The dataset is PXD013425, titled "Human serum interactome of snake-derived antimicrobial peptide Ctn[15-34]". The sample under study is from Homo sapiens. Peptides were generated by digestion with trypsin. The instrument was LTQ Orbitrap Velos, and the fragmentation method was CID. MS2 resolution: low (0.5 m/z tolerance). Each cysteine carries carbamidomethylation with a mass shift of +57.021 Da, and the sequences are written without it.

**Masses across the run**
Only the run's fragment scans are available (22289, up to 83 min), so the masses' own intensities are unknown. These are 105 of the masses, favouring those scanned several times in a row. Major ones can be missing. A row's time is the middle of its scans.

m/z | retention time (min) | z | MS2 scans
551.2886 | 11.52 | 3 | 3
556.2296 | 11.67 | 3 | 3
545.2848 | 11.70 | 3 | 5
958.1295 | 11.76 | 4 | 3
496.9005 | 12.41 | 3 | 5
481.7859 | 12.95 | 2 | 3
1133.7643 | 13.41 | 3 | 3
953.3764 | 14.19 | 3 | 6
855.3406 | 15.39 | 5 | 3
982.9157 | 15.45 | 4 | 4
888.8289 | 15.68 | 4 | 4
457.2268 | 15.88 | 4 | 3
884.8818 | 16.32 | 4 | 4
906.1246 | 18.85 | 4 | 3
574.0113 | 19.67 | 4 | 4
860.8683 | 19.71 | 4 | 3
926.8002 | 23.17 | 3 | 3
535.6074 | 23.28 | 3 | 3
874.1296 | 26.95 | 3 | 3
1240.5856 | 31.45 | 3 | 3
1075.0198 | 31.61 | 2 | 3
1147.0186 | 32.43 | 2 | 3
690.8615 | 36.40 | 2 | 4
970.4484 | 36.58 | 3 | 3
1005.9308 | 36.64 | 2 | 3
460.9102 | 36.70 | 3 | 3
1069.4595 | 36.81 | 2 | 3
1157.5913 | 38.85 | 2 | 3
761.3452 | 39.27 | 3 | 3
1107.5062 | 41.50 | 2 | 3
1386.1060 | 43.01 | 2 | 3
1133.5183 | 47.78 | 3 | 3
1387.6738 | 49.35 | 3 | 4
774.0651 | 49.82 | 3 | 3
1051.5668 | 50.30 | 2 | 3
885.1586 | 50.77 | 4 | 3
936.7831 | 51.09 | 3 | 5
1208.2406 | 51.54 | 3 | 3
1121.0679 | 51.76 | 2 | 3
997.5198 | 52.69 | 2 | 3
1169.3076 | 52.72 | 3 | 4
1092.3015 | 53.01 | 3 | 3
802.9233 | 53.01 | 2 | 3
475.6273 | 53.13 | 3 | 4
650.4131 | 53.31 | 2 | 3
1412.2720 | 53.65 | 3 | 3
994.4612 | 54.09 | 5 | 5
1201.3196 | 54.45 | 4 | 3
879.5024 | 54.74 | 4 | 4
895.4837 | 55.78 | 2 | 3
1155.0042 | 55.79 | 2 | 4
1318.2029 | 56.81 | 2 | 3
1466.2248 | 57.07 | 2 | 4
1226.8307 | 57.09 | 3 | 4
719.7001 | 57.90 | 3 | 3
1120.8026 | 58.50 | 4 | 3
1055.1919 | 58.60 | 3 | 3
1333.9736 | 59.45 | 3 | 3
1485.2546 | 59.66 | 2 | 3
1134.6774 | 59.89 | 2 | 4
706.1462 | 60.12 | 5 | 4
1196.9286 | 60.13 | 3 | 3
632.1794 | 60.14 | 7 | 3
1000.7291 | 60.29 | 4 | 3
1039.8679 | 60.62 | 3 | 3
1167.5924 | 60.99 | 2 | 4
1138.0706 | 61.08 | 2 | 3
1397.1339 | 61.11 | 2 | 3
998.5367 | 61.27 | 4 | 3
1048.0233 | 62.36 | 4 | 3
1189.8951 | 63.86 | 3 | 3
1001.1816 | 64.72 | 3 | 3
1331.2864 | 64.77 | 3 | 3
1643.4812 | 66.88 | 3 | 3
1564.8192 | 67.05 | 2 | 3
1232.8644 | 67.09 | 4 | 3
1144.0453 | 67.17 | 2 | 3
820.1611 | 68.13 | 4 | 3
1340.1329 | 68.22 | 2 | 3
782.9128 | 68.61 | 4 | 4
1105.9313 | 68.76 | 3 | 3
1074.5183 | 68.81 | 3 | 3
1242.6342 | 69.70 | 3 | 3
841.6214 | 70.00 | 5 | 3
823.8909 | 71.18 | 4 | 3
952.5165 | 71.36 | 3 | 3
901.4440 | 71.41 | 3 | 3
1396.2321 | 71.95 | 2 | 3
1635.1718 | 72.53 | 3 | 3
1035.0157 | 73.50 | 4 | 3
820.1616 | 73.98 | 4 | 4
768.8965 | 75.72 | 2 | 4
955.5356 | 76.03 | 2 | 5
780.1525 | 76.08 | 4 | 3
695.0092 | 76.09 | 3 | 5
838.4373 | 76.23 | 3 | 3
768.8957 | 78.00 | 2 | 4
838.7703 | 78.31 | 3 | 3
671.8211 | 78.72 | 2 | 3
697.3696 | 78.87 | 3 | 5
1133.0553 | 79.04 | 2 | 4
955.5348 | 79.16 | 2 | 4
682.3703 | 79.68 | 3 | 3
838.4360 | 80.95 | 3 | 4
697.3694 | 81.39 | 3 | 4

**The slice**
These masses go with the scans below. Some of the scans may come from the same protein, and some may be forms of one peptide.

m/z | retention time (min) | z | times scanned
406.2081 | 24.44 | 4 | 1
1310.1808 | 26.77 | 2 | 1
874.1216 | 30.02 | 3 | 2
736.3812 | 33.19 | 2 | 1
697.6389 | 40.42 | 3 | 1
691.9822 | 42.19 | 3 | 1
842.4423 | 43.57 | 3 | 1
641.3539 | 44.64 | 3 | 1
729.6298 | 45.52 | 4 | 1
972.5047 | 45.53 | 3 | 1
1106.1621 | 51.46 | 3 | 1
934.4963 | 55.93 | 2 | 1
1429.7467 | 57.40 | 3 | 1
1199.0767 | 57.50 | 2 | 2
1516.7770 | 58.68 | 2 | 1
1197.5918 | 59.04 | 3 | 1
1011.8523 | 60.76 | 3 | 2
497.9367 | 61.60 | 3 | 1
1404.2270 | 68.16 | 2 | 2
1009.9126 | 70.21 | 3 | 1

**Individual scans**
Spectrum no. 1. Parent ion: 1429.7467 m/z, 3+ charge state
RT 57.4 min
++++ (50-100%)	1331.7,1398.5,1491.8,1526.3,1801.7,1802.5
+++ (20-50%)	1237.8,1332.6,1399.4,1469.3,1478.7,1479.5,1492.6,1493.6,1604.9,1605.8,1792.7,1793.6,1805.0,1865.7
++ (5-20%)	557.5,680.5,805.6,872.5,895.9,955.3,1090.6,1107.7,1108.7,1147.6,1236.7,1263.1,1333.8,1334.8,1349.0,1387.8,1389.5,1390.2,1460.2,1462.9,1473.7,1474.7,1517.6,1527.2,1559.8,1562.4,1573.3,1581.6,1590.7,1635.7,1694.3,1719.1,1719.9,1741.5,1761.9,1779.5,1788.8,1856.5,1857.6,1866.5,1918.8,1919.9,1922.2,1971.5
Ion assignments: y7 (805.6); y10 (1090.6); y11 (1147.6); y13 (1331.7); y14 (1491.8); y17 (1805.0); y28++ (1526.3); y33++ (1801.7); y37+++ (1349.0); b5 (557.5); b10 (1107.7); b11 (1236.7); b13 (1462.9); b16 (1761.9); b25++ (1398.5); b26++ (1478.7); y14-H2O (1473.7); y15 or a15 (1604.9); y13 isotope (1332.6); y14 isotope (1492.6)
Assignment: KDTVIKPLLVEPEGLEKETTFN[+0.9840]SLLCPSGGEVSEELSLK, leaning

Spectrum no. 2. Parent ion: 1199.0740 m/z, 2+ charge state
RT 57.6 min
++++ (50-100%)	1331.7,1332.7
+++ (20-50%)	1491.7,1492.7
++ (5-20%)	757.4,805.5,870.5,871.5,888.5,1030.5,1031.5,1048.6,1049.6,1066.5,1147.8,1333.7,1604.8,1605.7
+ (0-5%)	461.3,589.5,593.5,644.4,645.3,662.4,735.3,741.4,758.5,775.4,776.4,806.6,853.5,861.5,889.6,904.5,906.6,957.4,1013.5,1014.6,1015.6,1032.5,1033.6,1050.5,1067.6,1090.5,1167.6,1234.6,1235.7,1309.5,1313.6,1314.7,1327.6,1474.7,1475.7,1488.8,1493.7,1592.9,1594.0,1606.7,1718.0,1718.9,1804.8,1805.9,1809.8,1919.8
Ion assignments: y5 (589.5); y7 (805.5); y8 (904.5); y9 (1033.6); y10 (1090.5); y11 (1147.8); y12 (1234.6); y13 (1331.7); y14 (1491.7); y15 (1604.8); y16 (1718.0); y17 (1804.8); b8 (906.6); b9 (1066.5); b14 (1493.7); b15 (1592.9); y9-H2O (1015.6); y13-H2O (1313.6); y13-NH3 (1314.7); y14-NH3 (1474.7); b7-H2O (775.4); b8-H2O (888.5); b9-H2O (1048.6); b9-NH3 (1049.6); b18-H2O (1919.8); y7 isotope (806.6); b9-NH3 isotope (1050.5); b9 isotope (1067.6); y12 isotope (1235.7); y13 isotope (1332.7); y14 isotope (1492.7); b15 isotope (1594.0); y15 isotope (1605.7); y16 isotope (1718.9); y17 isotope (1805.9)
Assignment: ETTFNSLLCPSGGEVSEELSLK, confident

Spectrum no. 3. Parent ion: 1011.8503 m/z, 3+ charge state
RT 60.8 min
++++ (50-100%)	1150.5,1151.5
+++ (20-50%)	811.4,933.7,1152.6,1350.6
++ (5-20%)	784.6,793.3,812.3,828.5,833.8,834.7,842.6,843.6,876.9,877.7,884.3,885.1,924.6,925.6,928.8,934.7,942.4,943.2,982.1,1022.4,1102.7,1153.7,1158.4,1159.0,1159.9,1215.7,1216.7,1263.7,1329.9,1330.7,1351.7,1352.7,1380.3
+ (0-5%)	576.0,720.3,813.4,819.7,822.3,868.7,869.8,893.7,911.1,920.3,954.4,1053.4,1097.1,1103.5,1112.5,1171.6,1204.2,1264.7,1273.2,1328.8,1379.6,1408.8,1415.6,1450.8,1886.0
Ion assignments: y7 (811.4); y8 (924.6); y9 (1053.4); y10 (1150.5); y10++ (576.0); y11 (1263.7); y12 (1350.6); y20++ (1158.4); b9 (1102.7); b11 (1328.8); b14++ (842.6); b16++ (942.4); b15-H2O++ (876.9); b16-H2O++ (933.7); b13++ or y7-H2O (793.3); b10 or y21++ (1215.7); y7 isotope (812.3); y10 isotope (1151.5); y11 isotope (1264.7); y12 isotope (1351.7)
Assignment: FQVDNN[+0.9840]NRLLLQQVSLPELPGEYSMK, doubtful; FQVDNNN[+0.9840]RLLLQQVSLPELPGEYSMK, doubtful; FQVDN[+0.9840]NNRLLLQQVSLPELPGEYSMK, doubtful; FQ[+0.9840]VDNNNRLLLQQVSLPELPGEYSMK, doubtful

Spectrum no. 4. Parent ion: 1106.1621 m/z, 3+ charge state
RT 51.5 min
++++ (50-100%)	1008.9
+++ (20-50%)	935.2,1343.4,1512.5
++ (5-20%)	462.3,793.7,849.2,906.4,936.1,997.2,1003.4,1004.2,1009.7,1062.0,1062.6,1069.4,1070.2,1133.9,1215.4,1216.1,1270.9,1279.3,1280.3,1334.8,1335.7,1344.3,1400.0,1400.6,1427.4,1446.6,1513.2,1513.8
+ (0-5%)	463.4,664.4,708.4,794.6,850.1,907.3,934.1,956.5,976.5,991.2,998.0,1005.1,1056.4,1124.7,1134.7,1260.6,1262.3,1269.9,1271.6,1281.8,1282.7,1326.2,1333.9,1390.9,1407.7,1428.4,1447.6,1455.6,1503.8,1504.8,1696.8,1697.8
Ion assignments: y4 (462.3); y6 (664.4); y8 (956.5); y12++ (708.4); y14++ (793.7); y16++ (906.4); y17++ (935.2); y18++ (1003.4); y20++ (1133.9); y21++ (1215.4); y22++ (1279.3); y23++ (1343.4); y24++ (1400.0); y26++ (1512.5); y26+++ (1008.9); b21++ (1262.3); y15-H2O (1696.8); y15-H2O++ (849.2); y23-H2O++ (1334.8); y19++ or b18-H2O++ (1069.4); y22-H2O++ or y22-NH3++ (1270.9); y4 isotope (463.4); y15-H2O isotope (1697.8)
Assignment: MCPQLQQ[+0.9840]YEMHGPEGLRVGFYESDVMGR with an M+1 precursor, tentative; MCPQLQ[+0.9840]QYEMHGPEGLRVGFYESDVMGR with an M+1 precursor, doubtful; MCPQ[+0.9840]LQQYEMHGPEGLRVGFYESDVMGR with an M+1 precursor, doubtful

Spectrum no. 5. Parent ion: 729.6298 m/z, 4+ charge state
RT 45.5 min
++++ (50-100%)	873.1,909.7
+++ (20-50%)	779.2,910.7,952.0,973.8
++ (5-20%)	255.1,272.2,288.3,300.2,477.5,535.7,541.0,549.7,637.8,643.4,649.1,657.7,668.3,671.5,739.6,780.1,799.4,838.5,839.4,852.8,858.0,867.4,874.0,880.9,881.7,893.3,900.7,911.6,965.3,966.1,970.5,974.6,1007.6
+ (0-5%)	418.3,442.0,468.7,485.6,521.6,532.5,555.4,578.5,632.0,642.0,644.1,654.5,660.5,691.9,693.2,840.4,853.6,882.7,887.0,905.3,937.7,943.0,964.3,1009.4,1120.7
Ion assignments: y4 (418.3); y5 (555.4); y6 (668.3); y8 (838.5); y9 (937.7); y13++ (691.9); y15++ (779.2); y16++ (852.8); y17++ (880.9); y18++ (909.7); y19++ (973.8); y24+++ (839.4); b2 (300.2); b8 (970.5); y19-H2O+++ (643.4); a2 (272.2); y25+++ or b16-H2O++ (873.1)
Assignment: WITKQQNAQGGFSSTQDTVVALHALSK, confident

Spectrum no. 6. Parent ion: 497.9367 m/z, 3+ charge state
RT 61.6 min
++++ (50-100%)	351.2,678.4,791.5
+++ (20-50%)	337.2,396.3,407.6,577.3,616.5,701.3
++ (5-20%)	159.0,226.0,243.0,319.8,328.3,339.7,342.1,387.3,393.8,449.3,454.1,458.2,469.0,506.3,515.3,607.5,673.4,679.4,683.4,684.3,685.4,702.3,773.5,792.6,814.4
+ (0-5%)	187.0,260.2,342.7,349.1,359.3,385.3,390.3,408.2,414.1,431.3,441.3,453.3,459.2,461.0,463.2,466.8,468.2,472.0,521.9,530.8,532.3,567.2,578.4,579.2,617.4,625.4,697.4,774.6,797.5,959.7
Ion assignments: y2 (260.2); y3 (359.3); y4 (506.3); y5 (577.3); y6 (678.4); y6++ (339.7); y7 (791.5); y7++ (396.3); y11++ (625.4); b2 (243.0); b4 (414.1); b5 (515.3); b6 (701.3); b6++ (351.2); b7 (814.4); b7++ (407.6); b8++ (458.2); b10++ (567.2); b12++ (673.4); y7-H2O (773.5); y7-H2O++ (387.3); b2-NH3 (226.0); b6-H2O++ (342.1); b8-H2O++ (449.3); y11-H2O++ or b11++ (616.5); imm. W (159.0); y5 isotope (578.4); y6 isotope (679.4); b6 isotope (702.3); y7-H2O isotope (774.6); y7 isotope (792.6)
Assignment: NQGNTWLTAFVLK, confident

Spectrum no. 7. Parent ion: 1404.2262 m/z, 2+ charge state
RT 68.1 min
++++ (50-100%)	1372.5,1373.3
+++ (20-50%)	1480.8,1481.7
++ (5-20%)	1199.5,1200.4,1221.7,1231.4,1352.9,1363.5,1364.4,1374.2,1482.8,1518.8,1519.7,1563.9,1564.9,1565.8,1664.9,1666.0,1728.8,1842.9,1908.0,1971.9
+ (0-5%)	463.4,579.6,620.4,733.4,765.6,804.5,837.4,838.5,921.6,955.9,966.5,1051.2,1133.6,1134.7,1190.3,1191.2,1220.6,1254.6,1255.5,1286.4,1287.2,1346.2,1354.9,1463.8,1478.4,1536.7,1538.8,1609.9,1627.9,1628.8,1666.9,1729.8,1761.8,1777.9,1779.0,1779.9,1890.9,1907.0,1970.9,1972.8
Ion assignments: y7 (765.6); y10 (1133.6); y11 (1220.6); y13 (1480.8); y14 (1627.9); y15 (1728.8); y21++ (1231.4); b7 (837.4); b8 (966.5); y13-NH3 (1463.8); y14-H2O (1609.9); y13 isotope (1481.7); y14 isotope (1628.8); y15 isotope (1729.8)
Assignment: AFQPFFVELTM[+15.9949]PYSVIRGEAFTLK, fairly confident

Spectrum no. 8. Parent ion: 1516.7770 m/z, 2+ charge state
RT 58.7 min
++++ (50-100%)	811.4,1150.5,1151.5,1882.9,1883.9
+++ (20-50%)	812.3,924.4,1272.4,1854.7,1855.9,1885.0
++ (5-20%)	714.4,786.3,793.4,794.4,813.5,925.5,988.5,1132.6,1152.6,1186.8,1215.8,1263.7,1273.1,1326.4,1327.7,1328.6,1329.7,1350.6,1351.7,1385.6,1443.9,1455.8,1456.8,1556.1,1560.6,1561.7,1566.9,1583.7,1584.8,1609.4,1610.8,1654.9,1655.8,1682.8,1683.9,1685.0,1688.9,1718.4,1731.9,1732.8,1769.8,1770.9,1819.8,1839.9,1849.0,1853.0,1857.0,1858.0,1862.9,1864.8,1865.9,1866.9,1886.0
Ion assignments: y6 (714.4); y7 (811.4); y8 (924.4); y10 (1150.5); y11 (1263.7); y12 (1350.6); y22++ (1272.4); y23++ (1329.7); b8 (988.5); b11 (1327.7); b12 (1455.8); b13 (1583.7); b14 (1682.8); b15 (1769.8); b16 (1882.9); y7-H2O (793.4); y7-NH3 (794.4); y10-H2O (1132.6); y14-NH3 (1560.6); y15-NH3 (1688.9); b16-NH3 (1865.9); a14 (1654.9); y7 isotope (812.3); y8 isotope (925.5); y10 isotope (1151.5); b11 isotope (1328.6); y12 isotope (1351.7); b12 isotope (1456.8); y14-NH3 isotope (1561.7); b13 isotope (1584.8); b14 isotope (1683.9); b15 isotope (1770.9); b16-NH3 isotope (1866.9); b16 isotope (1883.9)
Assignment: FQVDNNNRLLLQQVSLPELPGEYSMK, confident

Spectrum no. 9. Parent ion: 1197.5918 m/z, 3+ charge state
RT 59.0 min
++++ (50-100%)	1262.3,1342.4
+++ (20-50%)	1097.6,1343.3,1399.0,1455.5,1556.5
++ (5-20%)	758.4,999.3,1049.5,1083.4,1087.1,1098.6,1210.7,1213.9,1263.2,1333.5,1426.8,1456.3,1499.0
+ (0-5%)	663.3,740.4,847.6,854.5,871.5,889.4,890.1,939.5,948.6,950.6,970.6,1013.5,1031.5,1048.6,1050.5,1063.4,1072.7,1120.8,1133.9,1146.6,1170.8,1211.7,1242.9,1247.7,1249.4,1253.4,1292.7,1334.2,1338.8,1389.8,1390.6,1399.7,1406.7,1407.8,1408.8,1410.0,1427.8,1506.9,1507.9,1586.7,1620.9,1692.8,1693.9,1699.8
Ion assignments: y10 (1097.6); y11 (1210.7); y12 (1338.8); y19++ (1048.6); y24++ (1262.3); y25++ (1342.4); y26++ (1399.0); y27++ (1455.5); y28++ (1499.0); y29++ (1556.5); y30+++ (1087.1); b6-H2O (663.3); b9-H2O (1049.5); b10-H2O (1146.6); y10 isotope (1098.6); y11 isotope (1211.7)
Assignment: ETTFN[+0.9840]SLLCPSGGEVSEELSLKLPPNVVEESAR with an M+1 precursor, fairly confident

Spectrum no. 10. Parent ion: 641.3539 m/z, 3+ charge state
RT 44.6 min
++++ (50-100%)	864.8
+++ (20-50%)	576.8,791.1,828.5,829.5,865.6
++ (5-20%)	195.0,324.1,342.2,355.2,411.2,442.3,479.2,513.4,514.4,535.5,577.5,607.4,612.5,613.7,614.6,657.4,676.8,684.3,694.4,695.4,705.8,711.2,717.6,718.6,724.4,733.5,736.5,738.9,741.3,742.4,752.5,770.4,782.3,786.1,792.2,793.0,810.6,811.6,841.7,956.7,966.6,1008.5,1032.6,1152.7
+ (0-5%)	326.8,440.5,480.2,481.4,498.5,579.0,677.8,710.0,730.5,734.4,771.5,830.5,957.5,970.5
Ion assignments: y4 (442.3); y5 (513.4); y8 (828.5); y9 (956.7); y9++ (479.2); y11 (1152.7); y14++ (733.5); y15++ (791.1); y16++ (864.8); b3 (342.2); b6 (657.4); b7 (770.4); b9 (966.6); y8-H2O (810.6); b7-H2O (752.5); y11++ or y16+++ (576.8); y7 or b14++ (741.3); b7 isotope (771.5); y8 isotope (829.5); y9 isotope (957.5)
Assignment: GHFS[+27.9949]ISIPVKSDIAPVAR, leaning; GHFSIS[+27.9949]IPVKSDIAPVAR, doubtful

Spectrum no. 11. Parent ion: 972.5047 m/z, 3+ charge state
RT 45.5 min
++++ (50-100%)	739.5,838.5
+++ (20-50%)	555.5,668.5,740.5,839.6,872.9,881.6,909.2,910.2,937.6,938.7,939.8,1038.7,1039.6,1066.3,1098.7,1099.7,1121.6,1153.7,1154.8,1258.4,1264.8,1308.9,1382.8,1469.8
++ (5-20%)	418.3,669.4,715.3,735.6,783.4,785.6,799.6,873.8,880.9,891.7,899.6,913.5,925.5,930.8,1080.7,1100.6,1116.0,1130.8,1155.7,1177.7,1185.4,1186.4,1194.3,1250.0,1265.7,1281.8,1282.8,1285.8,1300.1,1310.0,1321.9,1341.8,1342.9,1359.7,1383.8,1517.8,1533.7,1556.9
The same neutral mass as scan 5, at another charge and at about the same time. Shared peaks include that scan's y4, y5, y6, y8 and y9.
Ion assignments: y4 (418.3); y5 (555.5); y6 (668.5); y7 (739.5); y8 (838.5); y9 (937.6); y10 (1038.7); y11 (1153.7); y12 (1281.8); y13 (1382.8); y14 (1469.8); y14++ (735.6); y15 (1556.9); y21++ (1066.3); y23++ (1194.3); y24++ (1258.4); y25++ (1308.9); b6 (785.6); b7 (899.6); b9 (1098.7); b12 (1359.7); b14 (1533.7); b17++ (939.8); y25+++ or b16-H2O++ (872.9); b25++ or b12-H2O (1341.8); y6 isotope (669.4); y7 isotope (740.5); y8 isotope (839.6); y9 isotope (938.7); b9 isotope (1099.7); y11 isotope (1154.8); y12 isotope (1282.8); y13 isotope (1383.8)
Assignment: WITKQQNAQGGFSSTQDTVVALHALSK, confident

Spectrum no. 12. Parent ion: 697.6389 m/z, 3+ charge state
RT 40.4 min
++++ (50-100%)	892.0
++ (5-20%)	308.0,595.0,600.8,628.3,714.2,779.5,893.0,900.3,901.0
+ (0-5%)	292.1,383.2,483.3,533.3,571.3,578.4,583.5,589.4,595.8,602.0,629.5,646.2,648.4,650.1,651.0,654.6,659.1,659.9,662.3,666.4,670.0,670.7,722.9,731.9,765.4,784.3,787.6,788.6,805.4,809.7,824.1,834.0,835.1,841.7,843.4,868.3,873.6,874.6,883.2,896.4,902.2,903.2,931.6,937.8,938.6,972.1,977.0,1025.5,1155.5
Ion assignments: y5 (571.3); y6 (628.3); y7 (765.4); y11++ (659.1); y13++ (779.5); y14++ (843.4); y15++ (892.0); b2 (308.0); b11++ (731.9); y10++ or y15+++ (595.0); y6 isotope (629.5)
Assignment: M[+15.9949]CPQLQQYEMHGPEGLR with an M+1 precursor, leaning

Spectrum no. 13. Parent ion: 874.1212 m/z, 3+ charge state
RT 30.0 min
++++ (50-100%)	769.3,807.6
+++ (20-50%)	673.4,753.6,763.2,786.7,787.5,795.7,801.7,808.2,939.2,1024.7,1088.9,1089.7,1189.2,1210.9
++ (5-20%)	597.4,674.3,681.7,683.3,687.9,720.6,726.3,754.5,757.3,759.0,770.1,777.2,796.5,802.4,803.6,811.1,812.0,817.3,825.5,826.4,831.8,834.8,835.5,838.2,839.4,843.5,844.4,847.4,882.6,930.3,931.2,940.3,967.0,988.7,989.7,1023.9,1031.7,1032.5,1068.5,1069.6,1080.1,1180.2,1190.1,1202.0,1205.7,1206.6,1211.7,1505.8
Ion assignments: y5 (597.4); y7 (882.6); y8 (1068.5); y9 (1205.7); y12 (1505.8); y13++ (811.1); y15++ (939.2); y16++ (988.7); y17++ (1023.9); y17+++ (683.3); y18++ (1088.9); y19+++ (769.3); y20++ (1210.9); y20+++ (807.6); b14++ (777.2); b20++ (1189.2); b20-H2O++ (1180.2); b7-H2O or y18+++ (726.3); y6 or y12++ (753.6); y8 isotope (1069.6); y9 isotope (1206.6)
Assignment: SLN[+0.9840]EEAVKKDNSVHWERPQKPK, leaning; SLNEEAVKKDN[+0.9840]SVHWERPQKPK, doubtful

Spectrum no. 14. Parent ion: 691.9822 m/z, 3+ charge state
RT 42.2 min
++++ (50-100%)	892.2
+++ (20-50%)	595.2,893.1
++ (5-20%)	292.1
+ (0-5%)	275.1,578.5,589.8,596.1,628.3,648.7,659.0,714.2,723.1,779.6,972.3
Ion assignments: y6 (628.3); y13++ (779.6); y15++ (892.2); y16++ (972.3); y16+++ (648.7); b2 (292.1); y10++ or y15+++ (595.2)
Assignment: MCPQLQQYEMHGPEGLR, fairly confident

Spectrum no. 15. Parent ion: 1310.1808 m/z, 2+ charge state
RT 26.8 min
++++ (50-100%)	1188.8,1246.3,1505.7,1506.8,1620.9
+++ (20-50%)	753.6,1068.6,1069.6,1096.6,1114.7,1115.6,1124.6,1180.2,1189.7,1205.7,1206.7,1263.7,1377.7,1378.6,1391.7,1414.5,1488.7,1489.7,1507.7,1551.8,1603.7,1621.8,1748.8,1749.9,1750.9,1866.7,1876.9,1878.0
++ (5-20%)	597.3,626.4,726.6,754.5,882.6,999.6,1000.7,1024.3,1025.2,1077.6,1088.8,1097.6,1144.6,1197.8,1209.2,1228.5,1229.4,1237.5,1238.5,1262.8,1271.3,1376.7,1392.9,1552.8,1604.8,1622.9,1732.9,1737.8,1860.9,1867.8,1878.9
Ion assignments: y5 (597.3); y7 (882.6); y8 (1068.6); y9 (1205.7); y11 (1391.7); y12 (1505.7); y13 (1620.9); y14 (1748.8); y15 (1876.9); y17++ (1024.3); y18++ (1088.8); b9 (999.6); b10 (1114.7); b11 (1228.5); b13 (1414.5); b14 (1551.8); b15 (1737.8); b16 (1866.7); b19++ (1124.6); b20++ (1188.8); y12-NH3 (1488.7); y13-NH3 (1603.7); b6-H2O (626.4); b10-H2O (1096.6); y6 or y12++ (753.6); b9 isotope (1000.7); y8 isotope (1069.6); b10 isotope (1115.6); b11 isotope (1229.4); y11 isotope (1392.9); y12-NH3 isotope (1489.7); y12 isotope (1506.8); b14 isotope (1552.8); y13-NH3 isotope (1604.8); y13 isotope (1621.8); y14 isotope (1749.9); b16 isotope (1867.8); y15 isotope (1878.0)
Assignment: SLNEEAVKKDNSVHWERPQKPK, confident

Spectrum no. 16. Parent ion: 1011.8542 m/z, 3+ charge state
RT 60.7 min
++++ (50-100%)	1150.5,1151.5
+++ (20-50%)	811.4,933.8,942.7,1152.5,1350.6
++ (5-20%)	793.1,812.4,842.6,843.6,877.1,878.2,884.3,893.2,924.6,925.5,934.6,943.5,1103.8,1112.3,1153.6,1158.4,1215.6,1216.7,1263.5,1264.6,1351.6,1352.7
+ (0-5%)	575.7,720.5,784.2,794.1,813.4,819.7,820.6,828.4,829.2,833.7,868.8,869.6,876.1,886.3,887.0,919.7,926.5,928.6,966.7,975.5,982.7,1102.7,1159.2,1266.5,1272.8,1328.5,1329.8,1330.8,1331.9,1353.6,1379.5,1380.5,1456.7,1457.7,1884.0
Ion assignments: y7 (811.4); y10 (1150.5); y11 (1263.5); y12 (1350.6); y17++ (966.7); y22++ (1272.8); b12 (1456.7); b13++ (793.1); b14++ (842.6); b16 (1884.0); b16++ (942.7); b19++ (1112.3); b15-H2O++ (877.1); b19-NH3++ (1103.8); b16-H2O++ or b16-NH3++ (933.8); b10 or y21++ (1215.6); y7 isotope (812.4); y10 isotope (1151.5); y11 isotope (1264.6); y12 isotope (1351.6); b12 isotope (1457.7)
Assignment: FQVDNN[+0.9840]NRLLLQQVSLPELPGEYSMK, doubtful; FQVDNNN[+0.9840]RLLLQQVSLPELPGEYSMK, doubtful; FQVDN[+0.9840]NNRLLLQQVSLPELPGEYSMK, doubtful; FQ[+0.9840]VDNNNRLLLQQVSLPELPGEYSMK, doubtful

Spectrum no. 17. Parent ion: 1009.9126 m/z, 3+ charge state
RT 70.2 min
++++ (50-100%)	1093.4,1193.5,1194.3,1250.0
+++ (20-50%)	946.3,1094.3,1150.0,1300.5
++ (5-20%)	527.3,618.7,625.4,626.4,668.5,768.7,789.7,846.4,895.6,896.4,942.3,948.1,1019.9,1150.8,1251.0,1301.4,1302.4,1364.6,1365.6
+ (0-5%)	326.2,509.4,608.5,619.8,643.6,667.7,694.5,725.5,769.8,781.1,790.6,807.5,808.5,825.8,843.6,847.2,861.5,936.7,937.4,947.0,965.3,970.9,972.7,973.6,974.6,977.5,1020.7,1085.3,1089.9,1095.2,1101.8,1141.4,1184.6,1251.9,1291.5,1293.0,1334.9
Ion assignments: y5 (527.3); y7 (768.7); y11++ (618.7); y12 (1334.9); y13++ (725.5); y14++ (789.7); y15++ (846.4); y16++ (895.6); y17++ (946.3); y18++ (1019.9); y19++ (1093.4); y20++ (1150.0); y21++ (1193.5); y22++ (1250.0); y23++ (1300.5); y24++ (1364.6); b8 (843.6); y5-H2O (509.4); b9-NH3 (973.6); y7 isotope (769.8)
Assignment: VSNQTLSLFFTVLQDVPVRDLKPAIVK, confident

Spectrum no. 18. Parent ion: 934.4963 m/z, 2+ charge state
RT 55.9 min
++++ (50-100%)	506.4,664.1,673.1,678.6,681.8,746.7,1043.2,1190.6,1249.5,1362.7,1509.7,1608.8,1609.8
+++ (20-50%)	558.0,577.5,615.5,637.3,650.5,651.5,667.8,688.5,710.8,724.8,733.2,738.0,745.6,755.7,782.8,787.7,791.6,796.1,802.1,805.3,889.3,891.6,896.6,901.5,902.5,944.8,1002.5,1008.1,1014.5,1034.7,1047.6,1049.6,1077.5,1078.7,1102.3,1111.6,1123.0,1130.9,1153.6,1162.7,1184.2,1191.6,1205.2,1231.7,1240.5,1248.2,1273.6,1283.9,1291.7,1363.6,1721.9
Against scan 6, the neutral mass is about 376.19 Da heavier. Recurring here: scan 6's y4, y5, y6 and y7. Shifted by that mass, divided by the ion's charge: scan 6's b5 to 891.6 (b8 here), b6 to 1077.5 (b9 here), b7 to 1190.6 (b10 here), b10++ to 755.7 (b13++ here).
Ion assignments: y4 (506.4); y5 (577.5); y6 (678.6); y7 (791.6); y9 (1078.7); y11 (1249.5); y13++ (746.7); b8 (891.6); b9 (1077.5); b10 (1190.6); b11 (1291.7); b12 (1362.7); b13 (1509.7); b13++ (755.7); b14 (1608.8); b15 (1721.9); y11-H2O (1231.7); b11-H2O (1273.6); b10 isotope (1191.6); b12 isotope (1363.6); b14 isotope (1609.8)
Assignment: YGRNQGNTWLTAFVLK, confident

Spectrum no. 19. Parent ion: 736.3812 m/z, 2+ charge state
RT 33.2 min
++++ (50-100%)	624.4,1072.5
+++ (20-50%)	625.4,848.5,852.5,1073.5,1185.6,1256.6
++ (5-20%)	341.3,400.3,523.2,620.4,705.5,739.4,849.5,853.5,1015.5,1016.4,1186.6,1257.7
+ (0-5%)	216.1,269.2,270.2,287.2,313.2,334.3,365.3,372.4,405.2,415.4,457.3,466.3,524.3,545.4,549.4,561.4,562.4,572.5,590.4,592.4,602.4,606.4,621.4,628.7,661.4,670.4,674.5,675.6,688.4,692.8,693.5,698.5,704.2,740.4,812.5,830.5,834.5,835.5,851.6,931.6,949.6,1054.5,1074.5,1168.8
Ion assignments: y3 (466.3); y4 (523.2); y5 (624.4); y6 (739.4); y7 (852.5); y8 (1015.5); y9 (1072.5); y10 (1185.6); y11 (1256.6); b2 (216.1); b3 (287.2); b4 (400.3); b5 (457.3); b6 (620.4); b8 (848.5); b9 (949.6); y5-H2O (606.4); y7-H2O (834.5); y9-H2O (1054.5); b3-H2O (269.2); b6-H2O (602.4); b8-H2O (830.5); b9-H2O (931.6); a4 (372.4); a7 (705.5); y4 isotope (524.3); b6 isotope (621.4); y5 isotope (625.4); y6 isotope (740.4); b8 isotope (849.5); y7 isotope (853.5); y8 isotope (1016.4); y9 isotope (1073.5); y10 isotope (1186.6); y11 isotope (1257.7)
Assignment: SKAIGYLN[+0.9840]TGYQR, confident

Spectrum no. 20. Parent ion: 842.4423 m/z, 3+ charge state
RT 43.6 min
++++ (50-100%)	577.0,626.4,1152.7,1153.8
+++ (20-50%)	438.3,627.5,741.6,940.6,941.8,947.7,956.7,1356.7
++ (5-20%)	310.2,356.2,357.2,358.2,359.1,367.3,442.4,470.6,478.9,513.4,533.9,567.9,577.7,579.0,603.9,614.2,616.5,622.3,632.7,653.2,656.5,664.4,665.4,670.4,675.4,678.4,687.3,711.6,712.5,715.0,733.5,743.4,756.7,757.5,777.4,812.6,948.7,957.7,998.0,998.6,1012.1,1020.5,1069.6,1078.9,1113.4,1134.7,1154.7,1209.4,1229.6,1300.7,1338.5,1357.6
Ion assignments: y4 (442.4); y5 (513.4); y6 (626.4); y7 (741.6); y9 (956.7); y11 (1152.7); y11++ (577.0); y14++ (733.5); y18++ (947.7); b12++ (687.3); b3-NH3 (356.2); b5-H2O (614.2); y6 isotope (627.5); y9 isotope (957.7); y11 isotope (1153.8)
Assignment: QEDMKGHFSISIPVKSDIAPVAR, fairly confident

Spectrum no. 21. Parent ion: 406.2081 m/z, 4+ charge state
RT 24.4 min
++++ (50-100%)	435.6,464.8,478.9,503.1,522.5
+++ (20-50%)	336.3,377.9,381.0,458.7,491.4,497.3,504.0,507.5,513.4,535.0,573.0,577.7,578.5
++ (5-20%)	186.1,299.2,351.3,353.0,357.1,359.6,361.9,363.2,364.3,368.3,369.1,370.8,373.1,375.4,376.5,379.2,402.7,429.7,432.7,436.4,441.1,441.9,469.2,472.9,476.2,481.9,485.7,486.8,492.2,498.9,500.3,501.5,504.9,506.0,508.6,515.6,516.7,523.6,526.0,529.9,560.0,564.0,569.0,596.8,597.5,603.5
Ion assignments: y4 (500.3); y5 (597.5); y5++ (299.2); y8++ (535.0); y9++ (603.5); y11+++ (464.8); y12+++ (503.1); b6++ (370.8); b8++ (513.4); b7++ or y10+++ (435.6)
Assignment: DN[+0.9840]SVHWERPQKPK, leaning; DNSVHWER[+0.9840]PQKPK, doubtful

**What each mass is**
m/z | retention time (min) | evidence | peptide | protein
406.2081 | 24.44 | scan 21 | DN[+0.9840]SVHWERPQKPK (uncertain) | A2M, if the peptide is right
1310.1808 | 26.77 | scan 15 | SLNEEAVKKDNSVHWERPQKPK | A2M
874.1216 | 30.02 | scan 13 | SLN[+0.9840]EEAVKKDNSVHWERPQKPK (uncertain) | A2M, if the peptide is right
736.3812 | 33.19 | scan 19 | SKAIGYLN[+0.9840]TGYQR | A2M
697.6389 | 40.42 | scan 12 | M[+15.9949]CPQLQQYEMHGPEGLR with an M+1 precursor (uncertain) | A2M, if the peptide is right
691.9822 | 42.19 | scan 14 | MCPQLQQYEMHGPEGLR | A2M
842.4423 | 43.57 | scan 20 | QEDMKGHFSISIPVKSDIAPVAR | A2M
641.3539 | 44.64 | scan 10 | GHFS[+27.9949]ISIPVKSDIAPVAR (site uncertain) | A2M
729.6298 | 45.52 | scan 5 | WITKQQNAQGGFSSTQDTVVALHALSK | A2M
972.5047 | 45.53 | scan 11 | WITKQQNAQGGFSSTQDTVVALHALSK | A2M
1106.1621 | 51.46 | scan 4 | MCPQLQQ[+0.9840]YEMHGPEGLRVGFYESDVMGR with an M+1 precursor (uncertain) | A2M
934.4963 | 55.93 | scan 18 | YGRNQGNTWLTAFVLK | A2M (or a close relative)
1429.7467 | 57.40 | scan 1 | KDTVIKPLLVEPEGLEKETTFN[+0.9840]SLLCPSGGEVSEELSLK (uncertain) | A2M, if the peptide is right
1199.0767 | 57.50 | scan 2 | ETTFNSLLCPSGGEVSEELSLK | A2M
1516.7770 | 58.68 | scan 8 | FQVDNNNRLLLQQVSLPELPGEYSMK | A2M
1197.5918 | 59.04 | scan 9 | ETTFN[+0.9840]SLLCPSGGEVSEELSLKLPPNVVEESAR with an M+1 precursor | A2M
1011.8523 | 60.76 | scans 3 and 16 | FQVDNN[+0.9840]NRLLLQQVSLPELPGEYSMK (site uncertain) | A2M
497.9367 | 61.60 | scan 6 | NQGNTWLTAFVLK | A2M (or a close relative)
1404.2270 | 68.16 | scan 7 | AFQPFFVELTM[+15.9949]PYSVIRGEAFTLK | A2M
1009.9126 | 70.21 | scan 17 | VSNQTLSLFFTVLQDVPVRDLKPAIVK | A2M

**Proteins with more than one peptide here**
- Scans 2, 3, 4, 5, 6, 7, 8, 9, 10, 11, 14, 15, 16, 17, 18, 19 and 20: 14 peptides of Alpha-2-macroglobulin (A2M, P01023). These scans cover residues 517-539, 688-715, 788-811, 913-945, 1002-1014, 1032-1047, 1169-1190, 1237-1263, 1290-1315 and 1422-1448 of its 1474 residues. 2 of the peptides could also come from a close relative. Scans 1, 12, 13 and 21 may belong here too.